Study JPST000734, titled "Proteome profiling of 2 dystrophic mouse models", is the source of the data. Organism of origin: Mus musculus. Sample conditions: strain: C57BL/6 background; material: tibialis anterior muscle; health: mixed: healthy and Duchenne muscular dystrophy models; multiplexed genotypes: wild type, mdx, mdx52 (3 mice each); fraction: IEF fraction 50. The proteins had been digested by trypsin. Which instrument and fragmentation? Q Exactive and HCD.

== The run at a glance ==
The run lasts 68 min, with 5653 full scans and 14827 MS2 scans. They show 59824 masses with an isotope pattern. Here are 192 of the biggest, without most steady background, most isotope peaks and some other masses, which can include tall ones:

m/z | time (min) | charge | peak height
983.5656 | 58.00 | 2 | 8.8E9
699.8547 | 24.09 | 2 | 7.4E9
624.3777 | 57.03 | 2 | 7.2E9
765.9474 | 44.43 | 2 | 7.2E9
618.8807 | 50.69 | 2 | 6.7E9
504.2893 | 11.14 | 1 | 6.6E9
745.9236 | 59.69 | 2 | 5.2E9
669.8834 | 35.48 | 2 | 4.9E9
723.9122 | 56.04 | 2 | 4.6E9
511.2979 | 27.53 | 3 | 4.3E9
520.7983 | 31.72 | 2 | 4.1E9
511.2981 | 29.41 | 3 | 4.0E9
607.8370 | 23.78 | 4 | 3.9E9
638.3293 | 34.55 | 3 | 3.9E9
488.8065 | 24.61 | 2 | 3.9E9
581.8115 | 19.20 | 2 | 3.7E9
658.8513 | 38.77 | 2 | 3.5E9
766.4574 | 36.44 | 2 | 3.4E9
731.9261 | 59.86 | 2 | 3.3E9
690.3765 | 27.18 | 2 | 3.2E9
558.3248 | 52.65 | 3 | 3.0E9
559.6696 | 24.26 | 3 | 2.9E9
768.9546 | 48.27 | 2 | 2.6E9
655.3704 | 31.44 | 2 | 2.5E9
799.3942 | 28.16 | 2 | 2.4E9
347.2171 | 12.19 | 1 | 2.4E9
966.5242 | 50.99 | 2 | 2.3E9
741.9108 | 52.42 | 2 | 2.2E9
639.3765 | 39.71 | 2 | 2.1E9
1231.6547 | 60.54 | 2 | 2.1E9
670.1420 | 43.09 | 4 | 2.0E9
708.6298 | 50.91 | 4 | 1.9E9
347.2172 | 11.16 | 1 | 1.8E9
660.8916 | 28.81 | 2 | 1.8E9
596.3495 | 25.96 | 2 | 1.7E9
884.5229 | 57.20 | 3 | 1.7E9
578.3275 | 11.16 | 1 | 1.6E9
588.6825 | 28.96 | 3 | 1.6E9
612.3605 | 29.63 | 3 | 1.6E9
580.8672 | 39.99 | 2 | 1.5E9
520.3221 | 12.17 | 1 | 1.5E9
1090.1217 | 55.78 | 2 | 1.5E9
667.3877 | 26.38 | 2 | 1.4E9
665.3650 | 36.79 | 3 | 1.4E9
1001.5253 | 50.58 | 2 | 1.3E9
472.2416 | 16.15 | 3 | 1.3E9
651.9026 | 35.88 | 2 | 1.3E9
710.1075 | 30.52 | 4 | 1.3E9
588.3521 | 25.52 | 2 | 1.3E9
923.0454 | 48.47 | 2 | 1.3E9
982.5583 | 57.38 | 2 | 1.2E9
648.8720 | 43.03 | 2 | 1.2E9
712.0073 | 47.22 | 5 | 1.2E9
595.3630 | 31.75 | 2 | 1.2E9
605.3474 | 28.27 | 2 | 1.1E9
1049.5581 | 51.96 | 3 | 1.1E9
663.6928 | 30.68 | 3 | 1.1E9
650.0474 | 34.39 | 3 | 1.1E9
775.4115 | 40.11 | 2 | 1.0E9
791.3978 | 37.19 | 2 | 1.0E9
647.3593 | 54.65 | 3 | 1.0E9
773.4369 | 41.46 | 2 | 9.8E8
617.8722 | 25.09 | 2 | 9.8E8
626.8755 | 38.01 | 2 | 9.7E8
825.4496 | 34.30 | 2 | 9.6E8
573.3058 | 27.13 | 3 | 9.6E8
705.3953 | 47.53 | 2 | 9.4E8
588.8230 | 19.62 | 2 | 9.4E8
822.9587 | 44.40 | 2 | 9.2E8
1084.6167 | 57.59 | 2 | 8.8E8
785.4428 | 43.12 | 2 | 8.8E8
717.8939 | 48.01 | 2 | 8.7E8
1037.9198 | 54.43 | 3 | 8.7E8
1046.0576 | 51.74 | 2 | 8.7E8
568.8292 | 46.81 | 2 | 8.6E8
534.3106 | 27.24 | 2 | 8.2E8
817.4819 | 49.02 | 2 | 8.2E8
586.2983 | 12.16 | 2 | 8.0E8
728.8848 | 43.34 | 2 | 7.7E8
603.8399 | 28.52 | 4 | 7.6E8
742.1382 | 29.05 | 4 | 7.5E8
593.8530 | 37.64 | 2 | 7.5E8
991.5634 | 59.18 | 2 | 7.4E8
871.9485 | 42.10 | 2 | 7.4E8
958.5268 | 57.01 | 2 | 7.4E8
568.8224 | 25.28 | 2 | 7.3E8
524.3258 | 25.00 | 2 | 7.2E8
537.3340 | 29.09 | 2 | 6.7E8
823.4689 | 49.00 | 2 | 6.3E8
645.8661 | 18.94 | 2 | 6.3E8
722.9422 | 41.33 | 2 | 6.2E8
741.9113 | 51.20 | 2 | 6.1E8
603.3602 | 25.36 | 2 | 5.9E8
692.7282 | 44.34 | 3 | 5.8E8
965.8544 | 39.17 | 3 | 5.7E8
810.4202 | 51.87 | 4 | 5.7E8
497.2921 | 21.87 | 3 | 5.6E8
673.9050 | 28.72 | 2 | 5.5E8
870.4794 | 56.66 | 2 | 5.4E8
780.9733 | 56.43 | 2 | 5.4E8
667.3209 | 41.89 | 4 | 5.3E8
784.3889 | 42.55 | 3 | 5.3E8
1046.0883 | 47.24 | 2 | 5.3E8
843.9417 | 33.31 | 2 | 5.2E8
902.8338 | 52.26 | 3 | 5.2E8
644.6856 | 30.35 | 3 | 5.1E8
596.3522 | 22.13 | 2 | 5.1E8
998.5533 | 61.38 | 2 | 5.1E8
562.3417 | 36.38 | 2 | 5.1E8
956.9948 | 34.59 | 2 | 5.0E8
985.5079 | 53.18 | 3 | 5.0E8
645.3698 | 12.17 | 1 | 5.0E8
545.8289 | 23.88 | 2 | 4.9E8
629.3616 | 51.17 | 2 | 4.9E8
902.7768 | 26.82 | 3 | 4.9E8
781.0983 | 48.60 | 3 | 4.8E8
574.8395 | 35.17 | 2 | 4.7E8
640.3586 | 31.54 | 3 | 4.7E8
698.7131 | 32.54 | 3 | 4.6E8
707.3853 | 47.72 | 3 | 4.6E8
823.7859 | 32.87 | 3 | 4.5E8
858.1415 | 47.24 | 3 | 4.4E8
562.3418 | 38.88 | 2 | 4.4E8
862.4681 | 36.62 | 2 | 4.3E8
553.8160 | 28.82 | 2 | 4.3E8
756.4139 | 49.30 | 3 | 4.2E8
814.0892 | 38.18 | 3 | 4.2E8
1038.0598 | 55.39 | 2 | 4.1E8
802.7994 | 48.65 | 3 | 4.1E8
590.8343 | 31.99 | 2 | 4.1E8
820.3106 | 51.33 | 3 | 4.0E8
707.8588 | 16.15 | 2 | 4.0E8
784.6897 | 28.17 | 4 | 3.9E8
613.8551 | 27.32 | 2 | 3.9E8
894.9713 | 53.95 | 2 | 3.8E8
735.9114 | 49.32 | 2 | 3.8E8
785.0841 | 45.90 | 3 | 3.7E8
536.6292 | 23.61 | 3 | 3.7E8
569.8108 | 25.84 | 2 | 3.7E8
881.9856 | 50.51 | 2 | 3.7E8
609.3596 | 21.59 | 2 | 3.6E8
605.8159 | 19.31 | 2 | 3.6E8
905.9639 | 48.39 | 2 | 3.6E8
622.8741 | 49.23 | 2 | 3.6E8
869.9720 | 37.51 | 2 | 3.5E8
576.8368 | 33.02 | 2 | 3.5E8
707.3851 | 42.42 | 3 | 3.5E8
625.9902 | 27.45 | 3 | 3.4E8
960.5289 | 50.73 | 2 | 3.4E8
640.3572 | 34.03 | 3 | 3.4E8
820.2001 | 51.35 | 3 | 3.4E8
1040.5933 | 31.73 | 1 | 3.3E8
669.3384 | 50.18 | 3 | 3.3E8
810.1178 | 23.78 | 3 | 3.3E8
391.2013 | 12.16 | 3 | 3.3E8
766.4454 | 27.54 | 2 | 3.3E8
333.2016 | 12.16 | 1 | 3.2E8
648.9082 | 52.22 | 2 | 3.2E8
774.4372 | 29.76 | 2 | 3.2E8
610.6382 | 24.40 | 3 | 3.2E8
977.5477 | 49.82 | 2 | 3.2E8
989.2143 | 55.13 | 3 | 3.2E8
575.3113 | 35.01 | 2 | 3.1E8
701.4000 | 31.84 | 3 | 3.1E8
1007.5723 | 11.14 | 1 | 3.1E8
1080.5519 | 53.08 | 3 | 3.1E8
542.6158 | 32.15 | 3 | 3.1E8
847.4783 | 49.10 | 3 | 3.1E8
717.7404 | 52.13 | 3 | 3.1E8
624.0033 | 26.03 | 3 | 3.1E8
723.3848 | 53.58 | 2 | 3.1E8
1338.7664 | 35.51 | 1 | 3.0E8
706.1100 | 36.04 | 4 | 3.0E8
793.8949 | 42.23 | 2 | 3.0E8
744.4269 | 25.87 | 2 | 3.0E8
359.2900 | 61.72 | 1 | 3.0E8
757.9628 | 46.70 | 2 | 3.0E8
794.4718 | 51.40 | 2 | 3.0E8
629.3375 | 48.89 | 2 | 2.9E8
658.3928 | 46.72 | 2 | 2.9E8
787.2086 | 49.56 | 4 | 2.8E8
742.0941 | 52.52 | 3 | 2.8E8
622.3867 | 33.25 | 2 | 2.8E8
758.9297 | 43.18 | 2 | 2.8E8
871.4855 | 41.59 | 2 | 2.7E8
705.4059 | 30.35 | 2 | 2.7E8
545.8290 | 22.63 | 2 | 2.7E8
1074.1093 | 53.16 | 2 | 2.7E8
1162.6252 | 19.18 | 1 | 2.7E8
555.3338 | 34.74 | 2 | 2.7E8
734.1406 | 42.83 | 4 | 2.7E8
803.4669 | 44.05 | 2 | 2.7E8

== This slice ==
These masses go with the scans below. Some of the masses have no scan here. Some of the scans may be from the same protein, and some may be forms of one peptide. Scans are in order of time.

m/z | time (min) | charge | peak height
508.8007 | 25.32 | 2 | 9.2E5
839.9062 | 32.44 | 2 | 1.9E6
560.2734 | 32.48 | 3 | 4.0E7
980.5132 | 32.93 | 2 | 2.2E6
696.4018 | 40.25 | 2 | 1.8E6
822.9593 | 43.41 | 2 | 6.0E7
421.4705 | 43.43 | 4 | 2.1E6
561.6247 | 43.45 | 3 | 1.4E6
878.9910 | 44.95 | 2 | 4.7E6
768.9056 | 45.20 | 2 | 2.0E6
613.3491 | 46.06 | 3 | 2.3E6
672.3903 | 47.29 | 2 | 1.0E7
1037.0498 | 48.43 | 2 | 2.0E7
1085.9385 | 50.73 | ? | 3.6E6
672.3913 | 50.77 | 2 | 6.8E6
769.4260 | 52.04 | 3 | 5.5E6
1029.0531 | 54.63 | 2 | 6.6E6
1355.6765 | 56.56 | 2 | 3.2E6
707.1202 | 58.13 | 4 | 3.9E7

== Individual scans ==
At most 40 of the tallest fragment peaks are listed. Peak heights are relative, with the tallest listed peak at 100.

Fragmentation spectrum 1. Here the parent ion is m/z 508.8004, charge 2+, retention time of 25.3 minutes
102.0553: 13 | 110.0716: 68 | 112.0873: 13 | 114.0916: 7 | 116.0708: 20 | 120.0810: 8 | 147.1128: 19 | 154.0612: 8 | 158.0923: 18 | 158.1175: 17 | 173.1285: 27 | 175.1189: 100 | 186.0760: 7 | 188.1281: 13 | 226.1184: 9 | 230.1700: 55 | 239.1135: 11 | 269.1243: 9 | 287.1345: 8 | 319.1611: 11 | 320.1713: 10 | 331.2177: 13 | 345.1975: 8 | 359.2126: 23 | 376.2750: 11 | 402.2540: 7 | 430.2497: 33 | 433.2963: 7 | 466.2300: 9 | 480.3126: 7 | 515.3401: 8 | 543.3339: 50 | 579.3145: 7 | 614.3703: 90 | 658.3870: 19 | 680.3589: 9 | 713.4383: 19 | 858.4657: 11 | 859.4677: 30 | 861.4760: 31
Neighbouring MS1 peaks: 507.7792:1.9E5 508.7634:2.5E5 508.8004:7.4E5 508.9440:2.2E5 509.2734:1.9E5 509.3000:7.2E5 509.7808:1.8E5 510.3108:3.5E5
Sequence: [TMT6plex]-EALAVER
Assignment confidence: confident
Lower-ranked matches: none in contention
From: Lon protease homolog, mitochondrial (Lonp1, Q8CGK3)
Fragment matches:
m/z 102.0553: imm E
m/z 112.0873: imm R-17
m/z 158.0923: y(1)-17
m/z 175.1189: y(1)
m/z 230.1700: intact tag
m/z 287.1345: y(2)-17
m/z 331.2177: a(1)
m/z 359.2126: b(1)
m/z 402.2540: a(2)
m/z 430.2497: b(2)
m/z 515.3401: a(3)
m/z 543.3339: b(3)
m/z 614.3703: b(4)
m/z 658.3870: y(6)
m/z 713.4383: b(5)

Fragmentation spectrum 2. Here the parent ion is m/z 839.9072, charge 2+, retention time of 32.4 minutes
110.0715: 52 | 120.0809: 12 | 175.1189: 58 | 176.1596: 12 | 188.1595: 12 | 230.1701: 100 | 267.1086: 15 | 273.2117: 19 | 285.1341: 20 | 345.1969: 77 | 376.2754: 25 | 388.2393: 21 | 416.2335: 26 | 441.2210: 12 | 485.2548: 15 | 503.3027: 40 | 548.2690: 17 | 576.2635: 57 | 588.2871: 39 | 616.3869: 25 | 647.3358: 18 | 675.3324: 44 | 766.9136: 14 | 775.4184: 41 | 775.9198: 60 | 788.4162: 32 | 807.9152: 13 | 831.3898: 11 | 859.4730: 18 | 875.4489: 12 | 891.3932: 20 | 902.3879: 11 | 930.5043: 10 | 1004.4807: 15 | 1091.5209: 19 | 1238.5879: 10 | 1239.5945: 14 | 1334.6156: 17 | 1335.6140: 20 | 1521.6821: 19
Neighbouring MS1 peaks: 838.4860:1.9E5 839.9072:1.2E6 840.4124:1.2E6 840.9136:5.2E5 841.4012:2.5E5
Sequence: [TMT6plex]-DAC[Carbamidomethyl]VISSEFHER
Assignment confidence: confident
Lower-ranked matches: none in contention
From: Transmembrane 9 superfamily member 2 (Tm9sf2, P58021)
Fragment matches:
m/z 110.0715: imm H
m/z 120.0809: imm F
m/z 175.1189: y(1)
m/z 230.1701: intact tag
m/z 267.1086: int(HE)
m/z 285.1341: int(FH)
m/z 345.1969: b(1)
m/z 388.2393: a(2)
m/z 416.2335: b(2)
m/z 441.2210: y(3)
m/z 548.2690: a(3)
m/z 576.2635: b(3)
m/z 588.2871: y(4)
m/z 647.3358: a(4)
m/z 675.3324: b(4)
m/z 788.4162: b(5)
m/z 831.3898: parent-17(2+)
m/z 875.4489: b(6)
m/z 891.3932: y(7)
m/z 1004.4807: y(8)
m/z 1091.5209: b(8)
m/z 1238.5879: b(9)
m/z 1239.5945: b(9)+i
m/z 1334.6156: y(11)
m/z 1335.6140: y(11)+i

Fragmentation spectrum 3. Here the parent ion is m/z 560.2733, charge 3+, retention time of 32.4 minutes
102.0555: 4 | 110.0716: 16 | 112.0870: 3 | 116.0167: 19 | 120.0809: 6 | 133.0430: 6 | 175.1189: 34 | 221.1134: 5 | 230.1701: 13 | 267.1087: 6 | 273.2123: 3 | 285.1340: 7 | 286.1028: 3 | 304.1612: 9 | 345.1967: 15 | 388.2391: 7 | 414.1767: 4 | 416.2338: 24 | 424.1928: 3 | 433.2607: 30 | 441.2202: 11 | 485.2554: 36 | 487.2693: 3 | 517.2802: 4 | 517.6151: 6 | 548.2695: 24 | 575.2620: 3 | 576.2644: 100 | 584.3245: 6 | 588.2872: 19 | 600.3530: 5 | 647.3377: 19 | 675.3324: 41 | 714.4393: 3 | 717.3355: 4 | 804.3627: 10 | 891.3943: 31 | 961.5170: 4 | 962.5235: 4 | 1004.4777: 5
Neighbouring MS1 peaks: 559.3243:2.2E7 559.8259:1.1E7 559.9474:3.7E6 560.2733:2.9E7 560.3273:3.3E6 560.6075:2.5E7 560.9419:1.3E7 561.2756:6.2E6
The same neutral mass as scan 2, in a different charge state and at about the same time. Recurring here: scan 2's b(2), b(3), b(4), y(1), y(3), y(4), y(7) and y(8).
Sequence: [TMT6plex]-DAC[Carbamidomethyl]VISSEFHER
Assignment confidence: confident
Lower-ranked matches: none in contention
From: Transmembrane 9 superfamily member 2 (Tm9sf2, P58021)
Fragment matches:
m/z 102.0555: imm E
m/z 110.0716: imm H
m/z 112.0870: imm R-17
m/z 120.0809: imm F
m/z 133.0430: imm C(cam)
m/z 175.1189: y(1)
m/z 221.1134: y(3)(2+)
m/z 230.1701: intact tag
m/z 267.1087: int(HE)
m/z 285.1340: int(FH)
m/z 304.1612: y(2)
m/z 345.1967: b(1)
m/z 388.2391: a(2)
m/z 414.1767: int(EFH)
m/z 416.2338: b(2)
m/z 424.1928: y(3)-17
m/z 441.2202: y(3)
m/z 548.2695: a(3)
m/z 576.2644: b(3)
m/z 588.2872: y(4)
m/z 647.3377: a(4)
m/z 675.3324: b(4)
m/z 717.3355: y(5)
m/z 804.3627: y(6)
m/z 891.3943: y(7)
m/z 1004.4777: y(8)

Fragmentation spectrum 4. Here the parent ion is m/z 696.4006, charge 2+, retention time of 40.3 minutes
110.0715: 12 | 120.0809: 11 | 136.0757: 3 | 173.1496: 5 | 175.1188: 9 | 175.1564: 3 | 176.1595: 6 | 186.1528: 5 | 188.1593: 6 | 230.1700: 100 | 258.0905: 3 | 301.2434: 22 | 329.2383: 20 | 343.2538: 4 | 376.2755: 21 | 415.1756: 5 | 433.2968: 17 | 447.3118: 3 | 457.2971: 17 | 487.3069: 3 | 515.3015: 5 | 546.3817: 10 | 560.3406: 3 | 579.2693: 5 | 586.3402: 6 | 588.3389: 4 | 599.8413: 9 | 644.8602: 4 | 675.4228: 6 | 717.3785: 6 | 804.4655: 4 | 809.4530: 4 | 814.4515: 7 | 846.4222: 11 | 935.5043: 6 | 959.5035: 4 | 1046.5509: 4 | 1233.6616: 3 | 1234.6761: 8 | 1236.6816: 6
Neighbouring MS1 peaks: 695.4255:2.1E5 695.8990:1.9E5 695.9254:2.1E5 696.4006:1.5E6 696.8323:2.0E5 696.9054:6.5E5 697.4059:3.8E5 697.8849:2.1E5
Sequence: [TMT6plex]-VQMEELGK[TMT6plex]
Assignment confidence: confident
Lower-ranked matches: none in contention
From: Plectin (Plec, Q9QXS1)
Fragment matches:
m/z 230.1700: intact tag
m/z 301.2434: a(1)
m/z 329.2383: b(1)
m/z 376.2755: y(1)
m/z 433.2968: y(2)
m/z 457.2971: b(2)
m/z 546.3817: y(3)
m/z 560.3406: a(3)
m/z 588.3389: b(3)
m/z 675.4228: y(4)
m/z 717.3785: b(4)
m/z 804.4655: y(5)
m/z 846.4222: b(5)
m/z 935.5043: y(6)
m/z 959.5035: b(6)

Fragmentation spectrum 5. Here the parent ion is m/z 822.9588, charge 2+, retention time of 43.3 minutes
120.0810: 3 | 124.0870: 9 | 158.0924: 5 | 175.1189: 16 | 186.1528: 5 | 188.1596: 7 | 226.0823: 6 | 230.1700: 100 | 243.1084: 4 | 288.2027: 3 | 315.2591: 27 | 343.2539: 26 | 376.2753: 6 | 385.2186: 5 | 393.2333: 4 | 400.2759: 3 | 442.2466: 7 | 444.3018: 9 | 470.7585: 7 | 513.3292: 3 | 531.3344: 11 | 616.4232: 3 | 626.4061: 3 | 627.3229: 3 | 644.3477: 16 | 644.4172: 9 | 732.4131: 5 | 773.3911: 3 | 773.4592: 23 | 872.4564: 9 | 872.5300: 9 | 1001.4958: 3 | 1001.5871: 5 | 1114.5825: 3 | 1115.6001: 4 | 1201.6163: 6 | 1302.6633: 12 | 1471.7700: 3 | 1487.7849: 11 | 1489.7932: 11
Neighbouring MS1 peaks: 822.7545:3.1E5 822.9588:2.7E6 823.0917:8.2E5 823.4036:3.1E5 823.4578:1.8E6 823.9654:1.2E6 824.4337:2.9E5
Sequence: [TMT6plex]-ITSLEVENQNLR
Assignment confidence: confident
Lower-ranked matches: none in contention
From: Elongation factor 1-delta (Eef1d, P57776)
Fragment matches:
m/z 158.0924: y(1)-17
m/z 175.1189: y(1)
m/z 230.1700: intact tag
m/z 243.1084: int(NQ)
m/z 288.2027: y(2)
m/z 315.2591: a(1)
m/z 343.2539: b(1)
m/z 385.2186: y(3)-17
m/z 444.3018: b(2)
m/z 531.3344: b(3)
m/z 616.4232: a(4)
m/z 626.4061: b(4)-18
m/z 627.3229: y(5)-17
m/z 644.3477: y(5)
m/z 644.4172: b(4)
m/z 773.3911: y(6)
m/z 773.4592: b(5)
m/z 872.4564: y(7)
m/z 872.5300: b(6)
m/z 1001.4958: y(8)
m/z 1114.5825: y(9)
m/z 1201.6163: y(10)
m/z 1302.6633: y(11)

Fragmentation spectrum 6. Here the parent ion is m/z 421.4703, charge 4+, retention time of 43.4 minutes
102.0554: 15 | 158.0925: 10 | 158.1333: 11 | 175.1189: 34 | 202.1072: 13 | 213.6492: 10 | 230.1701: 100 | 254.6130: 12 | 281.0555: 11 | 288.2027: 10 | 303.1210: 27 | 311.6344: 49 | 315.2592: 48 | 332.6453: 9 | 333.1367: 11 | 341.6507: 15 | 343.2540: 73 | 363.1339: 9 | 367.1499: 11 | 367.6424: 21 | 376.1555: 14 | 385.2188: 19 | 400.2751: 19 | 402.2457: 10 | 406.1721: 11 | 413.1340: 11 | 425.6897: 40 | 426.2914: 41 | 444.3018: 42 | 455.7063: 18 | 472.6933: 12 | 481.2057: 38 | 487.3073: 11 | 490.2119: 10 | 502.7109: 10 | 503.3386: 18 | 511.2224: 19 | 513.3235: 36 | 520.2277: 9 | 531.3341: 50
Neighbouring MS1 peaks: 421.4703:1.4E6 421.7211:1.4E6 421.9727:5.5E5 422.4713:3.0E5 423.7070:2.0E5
Relative to scan 5, this peptide measures about 37.95 Da heavier. The peaks in common include scan 5's b(1), b(2), b(3), y(1) and y(2).
Sequence: [TMT6plex]-ITSLEVENQNLR + a calcium ion in place of two protons (+37.947 Da) (site open)
Assignment confidence: fairly confident
Lower-ranked matches: none in contention
From: Elongation factor 1-delta (Eef1d, P57776)
Fragment matches:
m/z 102.0554: imm E
m/z 158.0925: y(1)-17
m/z 175.1189: y(1)
m/z 230.1701: intact tag
m/z 288.2027: y(2)
m/z 315.2592: a(1)
m/z 343.2540: b(1)
m/z 385.2188: y(3)-17
m/z 402.2457: y(3)
m/z 406.1721: y(6)(2+)
m/z 426.2914: b(2)-18
m/z 444.3018: b(2)
m/z 455.7063: y(7)(2+)
m/z 503.3386: a(3)
m/z 511.2224: y(8)-18(2+)
m/z 513.3235: b(3)-18
m/z 520.2277: y(8)(2+)
m/z 531.3341: b(3)

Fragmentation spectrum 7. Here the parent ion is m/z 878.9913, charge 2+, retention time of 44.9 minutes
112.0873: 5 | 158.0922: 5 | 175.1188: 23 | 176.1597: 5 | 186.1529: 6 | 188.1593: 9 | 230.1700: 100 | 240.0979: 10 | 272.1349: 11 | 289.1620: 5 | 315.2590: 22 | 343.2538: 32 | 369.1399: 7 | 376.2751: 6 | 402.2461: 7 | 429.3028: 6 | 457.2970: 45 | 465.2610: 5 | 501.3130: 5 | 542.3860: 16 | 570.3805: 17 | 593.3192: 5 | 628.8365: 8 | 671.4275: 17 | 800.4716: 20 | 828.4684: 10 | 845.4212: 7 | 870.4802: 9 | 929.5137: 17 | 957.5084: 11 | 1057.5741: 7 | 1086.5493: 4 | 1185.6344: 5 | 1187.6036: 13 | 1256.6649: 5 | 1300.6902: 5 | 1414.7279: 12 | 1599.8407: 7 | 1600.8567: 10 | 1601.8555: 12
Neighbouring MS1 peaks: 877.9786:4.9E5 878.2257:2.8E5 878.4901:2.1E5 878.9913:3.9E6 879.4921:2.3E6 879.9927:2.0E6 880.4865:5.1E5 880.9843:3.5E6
Sequence: [TMT6plex]-LNITEEQQAVLNR
Assignment confidence: confident
Lower-ranked matches: none in contention
From: Echinoderm microtubule-associated protein-like 1 (Eml1, Q05BC3)
Fragment matches:
m/z 112.0873: imm R-17
m/z 158.0922: y(1)-17
m/z 175.1188: y(1)
m/z 230.1700: intact tag
m/z 272.1349: y(2)-17
m/z 289.1620: y(2)
m/z 315.2590: a(1)
m/z 343.2538: b(1)
m/z 402.2461: y(3)
m/z 429.3028: a(2)
m/z 457.2970: b(2)
m/z 501.3130: y(4)
m/z 542.3860: a(3)
m/z 570.3805: b(3)
m/z 671.4275: b(4)
m/z 800.4716: b(5)
m/z 828.4684: y(7)
m/z 870.4802: parent-17(2+)
m/z 929.5137: b(6)
m/z 957.5084: y(8)
m/z 1057.5741: b(7)
m/z 1086.5493: y(9)
m/z 1185.6344: b(8)
m/z 1187.6036: y(10)
m/z 1256.6649: b(9)
m/z 1300.6902: y(11)
m/z 1414.7279: y(12)

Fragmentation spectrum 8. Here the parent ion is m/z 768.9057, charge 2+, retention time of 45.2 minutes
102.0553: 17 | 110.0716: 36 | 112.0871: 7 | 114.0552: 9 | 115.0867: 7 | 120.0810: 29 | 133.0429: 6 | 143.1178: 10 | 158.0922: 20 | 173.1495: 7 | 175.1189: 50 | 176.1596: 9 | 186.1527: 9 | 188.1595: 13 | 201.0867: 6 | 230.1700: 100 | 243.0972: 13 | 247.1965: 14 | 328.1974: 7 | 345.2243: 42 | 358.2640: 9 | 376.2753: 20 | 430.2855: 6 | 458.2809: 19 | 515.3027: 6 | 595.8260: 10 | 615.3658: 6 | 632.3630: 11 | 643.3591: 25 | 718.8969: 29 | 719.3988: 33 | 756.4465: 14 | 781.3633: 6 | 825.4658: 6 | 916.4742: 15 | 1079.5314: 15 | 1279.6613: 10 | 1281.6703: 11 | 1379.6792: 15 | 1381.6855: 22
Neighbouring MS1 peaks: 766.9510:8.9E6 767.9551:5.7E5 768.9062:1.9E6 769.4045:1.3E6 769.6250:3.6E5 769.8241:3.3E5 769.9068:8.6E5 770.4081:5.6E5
Sequence: [TMT6plex]-K[Succinyl]GQLC[Carbamidomethyl]FEGLR
Assignment confidence: fairly confident
Lower-ranked matches: none in contention
From: Plectin (Plec, Q9QXS1)
Fragment matches:
m/z 102.0553: imm E
m/z 112.0871: imm R-17
m/z 120.0810: imm F
m/z 133.0429: imm C(cam)
m/z 158.0922: y(1)-17
m/z 175.1189: y(1)
m/z 230.1700: intact tag
m/z 328.1974: y(3)-17
m/z 345.2243: y(3)
m/z 430.2855: a(1)
m/z 458.2809: b(1)
m/z 515.3027: b(2)
m/z 615.3658: a(3)
m/z 643.3591: b(3)
m/z 756.4465: b(4)
m/z 781.3633: y(6)
m/z 916.4742: b(5)
m/z 1079.5314: y(9)

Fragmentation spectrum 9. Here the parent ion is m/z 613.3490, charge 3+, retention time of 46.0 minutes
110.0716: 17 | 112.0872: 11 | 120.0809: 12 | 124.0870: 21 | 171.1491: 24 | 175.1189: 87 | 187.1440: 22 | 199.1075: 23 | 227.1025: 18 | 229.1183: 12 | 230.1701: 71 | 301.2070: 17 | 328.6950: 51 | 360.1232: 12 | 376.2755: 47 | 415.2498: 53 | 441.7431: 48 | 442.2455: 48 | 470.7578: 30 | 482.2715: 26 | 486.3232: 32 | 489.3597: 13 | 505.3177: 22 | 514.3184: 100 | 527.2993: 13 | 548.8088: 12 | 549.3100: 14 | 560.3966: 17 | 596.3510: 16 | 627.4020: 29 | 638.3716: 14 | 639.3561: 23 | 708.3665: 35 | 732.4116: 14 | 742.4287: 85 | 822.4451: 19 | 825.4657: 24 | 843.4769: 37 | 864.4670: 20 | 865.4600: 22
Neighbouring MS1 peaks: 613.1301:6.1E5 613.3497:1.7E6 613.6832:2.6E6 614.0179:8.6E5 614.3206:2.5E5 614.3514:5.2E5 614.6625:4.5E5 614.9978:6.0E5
Sequence: [TMT6plex]-ANVIDTIPEPLRDR
Assignment confidence: confident
Lower-ranked matches: none in contention
From: Lon protease homolog, mitochondrial (Lonp1, Q8CGK3)
Fragment matches:
m/z 112.0872: imm R-17
m/z 175.1189: y(1)
m/z 199.1075: int(PE-28)
m/z 227.1025: int(PE)
m/z 229.1183: int(ID)
m/z 230.1701: intact tag
m/z 301.2070: b(1)
m/z 328.6950: y(5)(2+)
m/z 415.2498: b(2)
m/z 441.7431: y(7)(2+)
m/z 442.2455: y(11)(3+)
m/z 482.2715: int(PLRD)
m/z 486.3232: a(3)
m/z 514.3184: b(3)
m/z 548.8088: y(9)(2+)
m/z 549.3100: y(9)(2+)+i
m/z 627.4020: b(4)
m/z 638.3716: y(5)-18
m/z 639.3561: y(5)-17
m/z 708.3665: int(PEPLRD)
m/z 742.4287: b(5)
m/z 825.4657: b(6)-18
m/z 843.4769: b(6)
m/z 864.4670: y(7)-18
m/z 865.4600: y(7)-17

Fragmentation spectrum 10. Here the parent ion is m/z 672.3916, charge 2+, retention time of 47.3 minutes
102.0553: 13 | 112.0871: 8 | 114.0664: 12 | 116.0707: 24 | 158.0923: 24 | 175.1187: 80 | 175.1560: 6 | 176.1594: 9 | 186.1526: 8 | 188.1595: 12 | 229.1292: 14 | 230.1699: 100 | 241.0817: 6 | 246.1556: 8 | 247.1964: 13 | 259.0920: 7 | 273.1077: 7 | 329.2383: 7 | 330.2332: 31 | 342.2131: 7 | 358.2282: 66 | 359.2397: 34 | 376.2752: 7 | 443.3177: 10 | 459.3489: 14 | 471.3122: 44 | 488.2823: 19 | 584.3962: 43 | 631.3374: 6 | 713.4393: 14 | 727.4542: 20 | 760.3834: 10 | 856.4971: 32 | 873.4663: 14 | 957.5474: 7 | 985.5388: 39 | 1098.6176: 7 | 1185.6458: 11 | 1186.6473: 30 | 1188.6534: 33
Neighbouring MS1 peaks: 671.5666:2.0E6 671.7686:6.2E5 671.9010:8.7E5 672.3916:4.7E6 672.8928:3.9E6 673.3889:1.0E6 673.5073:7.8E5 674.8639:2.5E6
Sequence: [TMT6plex]-QLLEE[Methyl]ELAR
Assignment confidence: fairly confident
Lower-ranked matches: [TMT6plex]-QLLE[Methyl]EELAR, doubtful
From: Plectin (Plec, Q9QXS1)
Fragment matches under the best match:
m/z 102.0553: imm E
m/z 112.0871: imm R-17
m/z 158.0923: y(1)-17
m/z 175.1187: y(1)
m/z 229.1292: y(2)-17
m/z 230.1699: intact tag
m/z 246.1556: y(2)
m/z 273.1077: int(EE[Methyl])
m/z 330.2332: a(1)
m/z 342.2131: y(3)-17
m/z 358.2282: b(1)
m/z 359.2397: y(3)
m/z 443.3177: a(2)
m/z 471.3122: b(2)
m/z 488.2823: y(4)
m/z 584.3962: b(3)
m/z 631.3374: y(5)
m/z 713.4393: b(4)
m/z 760.3834: y(6)
m/z 856.4971: b(5)
m/z 873.4663: y(7)
m/z 957.5474: a(6)
m/z 985.5388: b(6)
m/z 1098.6176: b(7)

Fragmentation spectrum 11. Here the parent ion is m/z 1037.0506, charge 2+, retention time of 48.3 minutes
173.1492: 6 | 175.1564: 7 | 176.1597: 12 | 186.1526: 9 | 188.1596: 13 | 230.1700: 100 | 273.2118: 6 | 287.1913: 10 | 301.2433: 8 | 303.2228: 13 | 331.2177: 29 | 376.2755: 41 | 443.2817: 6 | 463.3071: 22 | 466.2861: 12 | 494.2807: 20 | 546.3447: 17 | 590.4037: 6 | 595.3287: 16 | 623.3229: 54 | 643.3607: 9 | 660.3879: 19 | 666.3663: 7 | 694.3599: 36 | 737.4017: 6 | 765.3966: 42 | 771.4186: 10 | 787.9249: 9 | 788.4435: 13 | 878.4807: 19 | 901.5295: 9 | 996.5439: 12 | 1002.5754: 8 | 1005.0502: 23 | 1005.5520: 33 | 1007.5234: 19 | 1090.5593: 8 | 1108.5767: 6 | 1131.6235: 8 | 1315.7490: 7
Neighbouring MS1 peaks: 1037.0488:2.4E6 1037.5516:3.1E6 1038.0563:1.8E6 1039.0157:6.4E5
Sequence: [TMT6plex]-TYEAALETIQNM[Oxidation]SK[TMT6plex]
Assignment confidence: confident
Lower-ranked matches: none in contention
From: 26S proteasome non-ATPase regulatory subunit 11 (Psmd11, Q8BG32)
Fragment matches:
m/z 230.1700: intact tag
m/z 303.2228: a(1)
m/z 331.2177: b(1)
m/z 376.2755: y(1)
m/z 463.3071: y(2)
m/z 466.2861: a(2)
m/z 494.2807: b(2)
m/z 546.3447: y(3)-64
m/z 595.3287: a(3)
m/z 623.3229: b(3)
m/z 660.3879: y(4)-64
m/z 666.3663: a(4)
m/z 694.3599: b(4)
m/z 737.4017: a(5)
m/z 765.3966: b(5)
m/z 788.4435: y(5)-64
m/z 878.4807: b(6)
m/z 901.5295: y(6)-64
m/z 1002.5754: y(7)-64
m/z 1005.0502: parent-64(2+)
m/z 1005.5520: parent-64(2+)+i
m/z 1007.5234: b(7)
m/z 1090.5593: b(8)-18
m/z 1108.5767: b(8)
m/z 1131.6235: y(8)-64

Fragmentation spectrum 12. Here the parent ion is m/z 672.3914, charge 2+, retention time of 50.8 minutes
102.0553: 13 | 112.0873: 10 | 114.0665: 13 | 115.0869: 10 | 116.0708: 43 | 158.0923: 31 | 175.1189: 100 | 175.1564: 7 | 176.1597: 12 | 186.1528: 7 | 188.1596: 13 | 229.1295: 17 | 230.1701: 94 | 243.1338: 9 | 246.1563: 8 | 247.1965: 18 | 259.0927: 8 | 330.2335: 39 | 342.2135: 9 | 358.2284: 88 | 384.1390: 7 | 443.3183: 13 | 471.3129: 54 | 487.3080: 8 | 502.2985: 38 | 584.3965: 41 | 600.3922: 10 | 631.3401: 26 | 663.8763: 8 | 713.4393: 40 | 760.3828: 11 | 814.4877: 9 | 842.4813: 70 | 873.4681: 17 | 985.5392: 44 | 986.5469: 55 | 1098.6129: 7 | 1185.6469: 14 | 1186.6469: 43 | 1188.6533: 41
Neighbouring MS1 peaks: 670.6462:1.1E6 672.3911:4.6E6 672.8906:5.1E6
Same precursor as scan 10, but 4 min later. A modification may sit on another residue here, which would move the fragments between the two sites. The peaks in common include that scan's b(3), b(4), b(6), y(1), y(2), y(5), y(6) and y(7).
Sequence: [TMT6plex]-QLLEEE[Methyl]LAR
Assignment confidence: fairly confident
Lower-ranked matches: none in contention
From: Plectin (Plec, Q9QXS1)
Fragment matches:
m/z 102.0553: imm E
m/z 112.0873: imm R-17
m/z 158.0923: y(1)-17
m/z 175.1189: y(1)
m/z 229.1295: y(2)-17
m/z 230.1701: intact tag
m/z 243.1338: int(LE)
m/z 246.1563: y(2)
m/z 259.0927: int(EE)
m/z 330.2335: a(1)
m/z 342.2135: y(3)-17
m/z 358.2284: b(1)
m/z 443.3183: a(2)
m/z 471.3129: b(2)
m/z 502.2985: y(4)
m/z 584.3965: b(3)
m/z 631.3401: y(5)
m/z 663.8763: parent-17(2+)
m/z 713.4393: b(4)
m/z 760.3828: y(6)
m/z 814.4877: a(5)
m/z 842.4813: b(5)
m/z 873.4681: y(7)
m/z 985.5392: b(6)
m/z 986.5469: y(8)

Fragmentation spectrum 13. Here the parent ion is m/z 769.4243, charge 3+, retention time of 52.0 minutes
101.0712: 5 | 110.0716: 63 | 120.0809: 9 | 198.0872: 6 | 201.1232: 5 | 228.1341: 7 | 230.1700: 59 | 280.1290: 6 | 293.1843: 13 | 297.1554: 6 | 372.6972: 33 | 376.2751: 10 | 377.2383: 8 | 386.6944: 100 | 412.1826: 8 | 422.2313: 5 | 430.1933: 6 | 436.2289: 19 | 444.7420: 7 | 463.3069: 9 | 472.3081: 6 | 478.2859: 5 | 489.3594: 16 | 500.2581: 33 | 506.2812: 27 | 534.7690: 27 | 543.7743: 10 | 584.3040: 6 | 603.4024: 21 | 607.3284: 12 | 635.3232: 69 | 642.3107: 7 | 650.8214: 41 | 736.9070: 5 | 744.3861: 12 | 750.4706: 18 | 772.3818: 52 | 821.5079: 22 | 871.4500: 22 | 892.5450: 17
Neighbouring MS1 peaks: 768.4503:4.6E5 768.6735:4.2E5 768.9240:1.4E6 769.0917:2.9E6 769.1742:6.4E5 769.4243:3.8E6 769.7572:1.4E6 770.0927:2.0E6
Sequence: unknown

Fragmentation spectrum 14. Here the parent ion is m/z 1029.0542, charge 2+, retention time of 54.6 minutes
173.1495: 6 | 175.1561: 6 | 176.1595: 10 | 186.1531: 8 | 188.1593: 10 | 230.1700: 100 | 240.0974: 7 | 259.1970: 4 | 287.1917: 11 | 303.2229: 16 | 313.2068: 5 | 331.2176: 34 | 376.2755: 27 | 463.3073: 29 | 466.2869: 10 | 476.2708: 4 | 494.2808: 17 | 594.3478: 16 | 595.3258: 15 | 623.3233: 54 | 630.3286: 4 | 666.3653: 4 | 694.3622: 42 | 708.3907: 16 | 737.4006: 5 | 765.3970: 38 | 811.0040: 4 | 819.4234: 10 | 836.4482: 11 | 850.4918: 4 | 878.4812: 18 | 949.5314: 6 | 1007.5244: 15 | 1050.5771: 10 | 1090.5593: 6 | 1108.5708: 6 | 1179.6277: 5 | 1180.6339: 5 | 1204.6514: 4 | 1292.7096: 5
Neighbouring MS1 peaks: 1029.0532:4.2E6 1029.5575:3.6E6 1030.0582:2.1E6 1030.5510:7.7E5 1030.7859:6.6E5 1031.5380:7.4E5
Relative to scan 11, this peptide measures about 15.99 Da lighter. Recurring here: that scan's b(3), b(4), b(5), b(6), b(7), b(8), y(1) and y(2).
Sequence: [TMT6plex]-TYEAALETIQNMSK[TMT6plex]
Assignment confidence: confident
Lower-ranked matches: none in contention
From: 26S proteasome non-ATPase regulatory subunit 11 (Psmd11, Q8BG32)
Fragment matches:
m/z 230.1700: intact tag
m/z 303.2229: a(1)
m/z 331.2176: b(1)
m/z 376.2755: y(1)
m/z 463.3073: y(2)
m/z 466.2869: a(2)
m/z 476.2708: b(2)-18
m/z 494.2808: b(2)
m/z 594.3478: y(3)
m/z 595.3258: a(3)
m/z 623.3233: b(3)
m/z 666.3653: a(4)
m/z 694.3622: b(4)
m/z 708.3907: y(4)
m/z 737.4006: a(5)
m/z 765.3970: b(5)
m/z 819.4234: y(5)-17
m/z 836.4482: y(5)
m/z 850.4918: a(6)
m/z 878.4812: b(6)
m/z 949.5314: y(6)
m/z 1007.5244: b(7)
m/z 1050.5771: y(7)
m/z 1090.5593: b(8)-18
m/z 1108.5708: b(8)
m/z 1179.6277: y(8)
m/z 1180.6339: y(8)+i
m/z 1292.7096: y(9)

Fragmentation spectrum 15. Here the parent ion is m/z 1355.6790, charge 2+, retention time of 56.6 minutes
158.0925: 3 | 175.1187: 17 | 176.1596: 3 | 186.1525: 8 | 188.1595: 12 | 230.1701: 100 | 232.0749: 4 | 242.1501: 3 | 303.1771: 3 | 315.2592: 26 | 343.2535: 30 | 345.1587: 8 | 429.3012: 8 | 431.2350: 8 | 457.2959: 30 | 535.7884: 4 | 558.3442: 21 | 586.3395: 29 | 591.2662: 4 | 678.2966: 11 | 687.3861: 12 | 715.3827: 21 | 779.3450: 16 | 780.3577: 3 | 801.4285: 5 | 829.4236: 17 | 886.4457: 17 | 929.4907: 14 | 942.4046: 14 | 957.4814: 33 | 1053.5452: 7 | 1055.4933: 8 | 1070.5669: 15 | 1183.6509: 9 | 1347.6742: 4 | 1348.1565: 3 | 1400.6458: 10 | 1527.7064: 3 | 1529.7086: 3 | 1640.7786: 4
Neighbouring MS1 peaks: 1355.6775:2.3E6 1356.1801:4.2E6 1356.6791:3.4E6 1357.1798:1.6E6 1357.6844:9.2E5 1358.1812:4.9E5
Sequence: [TMT6plex]-LNEENGALLQC[Carbamidomethyl]ALLYTSC[Carbamidomethyl]AGQR
Assignment confidence: confident
Lower-ranked matches: none in contention
From: SEC24 homolog C, COPII coat complex component (Sec24c, G3X972)
Fragment matches:
m/z 158.0925: y(1)-17
m/z 175.1187: y(1)
m/z 230.1701: intact tag
m/z 232.0749: int(C[Carbamidomethyl]A)
m/z 242.1501: int(LQ)
m/z 303.1771: y(2)
m/z 315.2592: a(1)
m/z 343.2535: b(1)
m/z 345.1587: int(C[Carbamidomethyl]AL)
m/z 429.3012: a(2)
m/z 431.2350: y(4)
m/z 457.2959: b(2)
m/z 558.3442: a(3)
m/z 586.3395: b(3)
m/z 591.2662: y(5)
m/z 678.2966: y(6)
m/z 687.3861: a(4)
m/z 715.3827: b(4)
m/z 779.3450: y(7)
m/z 801.4285: a(5)
m/z 829.4236: b(5)
m/z 886.4457: b(6)
m/z 929.4907: a(7)
m/z 942.4046: y(8)
m/z 957.4814: b(7)
m/z 1053.5452: b(8)-17
m/z 1055.4933: y(9)
m/z 1070.5669: b(8)
m/z 1183.6509: b(9)
m/z 1527.7064: y(13)
m/z 1640.7786: y(14)

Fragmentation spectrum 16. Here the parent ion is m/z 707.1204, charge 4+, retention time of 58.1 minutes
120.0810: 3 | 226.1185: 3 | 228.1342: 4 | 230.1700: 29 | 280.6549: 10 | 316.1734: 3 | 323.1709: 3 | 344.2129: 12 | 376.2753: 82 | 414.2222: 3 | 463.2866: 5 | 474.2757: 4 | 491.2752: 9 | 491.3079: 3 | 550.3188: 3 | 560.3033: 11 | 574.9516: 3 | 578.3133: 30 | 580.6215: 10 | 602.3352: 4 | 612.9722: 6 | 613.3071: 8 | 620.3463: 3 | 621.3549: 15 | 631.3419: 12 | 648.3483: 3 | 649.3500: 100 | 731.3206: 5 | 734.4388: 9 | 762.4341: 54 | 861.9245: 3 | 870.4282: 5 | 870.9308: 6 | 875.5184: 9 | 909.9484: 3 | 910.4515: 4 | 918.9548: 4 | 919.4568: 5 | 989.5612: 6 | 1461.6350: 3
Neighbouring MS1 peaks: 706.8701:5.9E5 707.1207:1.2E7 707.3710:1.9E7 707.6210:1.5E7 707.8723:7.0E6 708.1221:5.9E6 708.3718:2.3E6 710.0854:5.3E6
Sequence: [TMT6plex]-NFSAIINPPQAC[Carbamidomethyl]ILAIGASEDK[TMT6plex] plus a calcium ion in place of two protons (+37.947 Da), site not determined
Assignment confidence: tentative
Lower-ranked matches: none in contention
From: Dihydrolipoyllysine-residue acetyltransferase component of pyruvate dehydrogenase complex, mitochondrial (Dlat, Q8BMF4), if the peptide is right
Fragment matches:
m/z 120.0810: imm F
m/z 226.1185: int(PQ)
m/z 228.1342: int(IN)
m/z 230.1700: intact tag
m/z 323.1709: int(PPQ)
m/z 344.2129: b(1)
m/z 376.2753: y(1)
m/z 463.2866: a(2)
m/z 474.2757: y(2)-17
m/z 550.3188: a(3)
m/z 560.3033: b(3)-18
m/z 578.3133: b(3)
m/z 621.3549: a(4)
m/z 631.3419: b(4)-18
m/z 649.3500: b(4)
m/z 734.4388: a(5)
m/z 762.4341: b(5)
m/z 870.4282: y(14)(2+)
m/z 870.9308: y(14)(2+)+i
m/z 875.5184: b(6)
m/z 909.9484: y(15)-18(2+)
m/z 910.4515: y(15)-18(2+)+i
m/z 918.9548: y(15)(2+)
m/z 919.4568: y(15)(2+)+i
m/z 989.5612: b(7)

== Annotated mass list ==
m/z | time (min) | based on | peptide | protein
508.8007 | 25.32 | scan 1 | [TMT6plex]-EALAVER | Lonp1
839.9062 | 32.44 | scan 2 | [TMT6plex]-DAC[Carbamidomethyl]VISSEFHER | Tm9sf2
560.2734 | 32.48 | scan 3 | [TMT6plex]-DAC[Carbamidomethyl]VISSEFHER | Tm9sf2
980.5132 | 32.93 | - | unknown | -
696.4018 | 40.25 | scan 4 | [TMT6plex]-VQMEELGK[TMT6plex] | Plec
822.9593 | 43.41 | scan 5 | [TMT6plex]-ITSLEVENQNLR | Eef1d
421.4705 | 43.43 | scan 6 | [TMT6plex]-ITSLEVENQNLR, carrying a calcium ion in place of two protons (+37.947 Da) at an undetermined site | Eef1d
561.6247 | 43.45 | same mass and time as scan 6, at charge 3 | [TMT6plex]-ITSLEVENQNLR with a calcium ion in place of two protons (+37.947 Da) (unlocalised) | Eef1d
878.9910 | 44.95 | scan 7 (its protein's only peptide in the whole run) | [TMT6plex]-LNITEEQQAVLNR | Eml1 (rests on one peptide)
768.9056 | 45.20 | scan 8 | [TMT6plex]-K[Succinyl]GQLC[Carbamidomethyl]FEGLR | Plec
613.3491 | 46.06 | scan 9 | [TMT6plex]-ANVIDTIPEPLRDR | Lonp1
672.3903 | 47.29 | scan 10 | [TMT6plex]-QLLEE[Methyl]ELAR (site uncertain) | Plec
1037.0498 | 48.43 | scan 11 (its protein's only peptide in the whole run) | [TMT6plex]-TYEAALETIQNM[Oxidation]SK[TMT6plex] | Psmd11 (rests on one peptide)
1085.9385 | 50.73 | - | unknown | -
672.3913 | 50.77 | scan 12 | [TMT6plex]-QLLEEE[Methyl]LAR | Plec
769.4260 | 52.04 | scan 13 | unknown | -
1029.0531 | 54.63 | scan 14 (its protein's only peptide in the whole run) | [TMT6plex]-TYEAALETIQNMSK[TMT6plex] | Psmd11 (rests on one peptide)
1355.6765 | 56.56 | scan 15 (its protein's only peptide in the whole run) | [TMT6plex]-LNEENGALLQC[Carbamidomethyl]ALLYTSC[Carbamidomethyl]AGQR | Sec24c (rests on one peptide)
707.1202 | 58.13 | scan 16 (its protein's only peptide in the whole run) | [TMT6plex]-NFSAIINPPQAC[Carbamidomethyl]ILAIGASEDK[TMT6plex], carrying a calcium ion in place of two protons (+37.947 Da) at an undetermined site (only a guess) | Dlat, if the peptide is right (rests on one peptide)

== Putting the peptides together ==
- Scans 1 and 9: 2 peptides of Lon protease homolog, mitochondrial (Lonp1, Q8CGK3). These scans cover residues 628-641 and 943-949 of its 949 residues.
- Scans 4, 8, 10 and 12: 3 peptides of Plectin (Plec, Q9QXS1). These scans cover residues 1875-1883, 2380-2387 and 3113-3122 of its 4691 residues.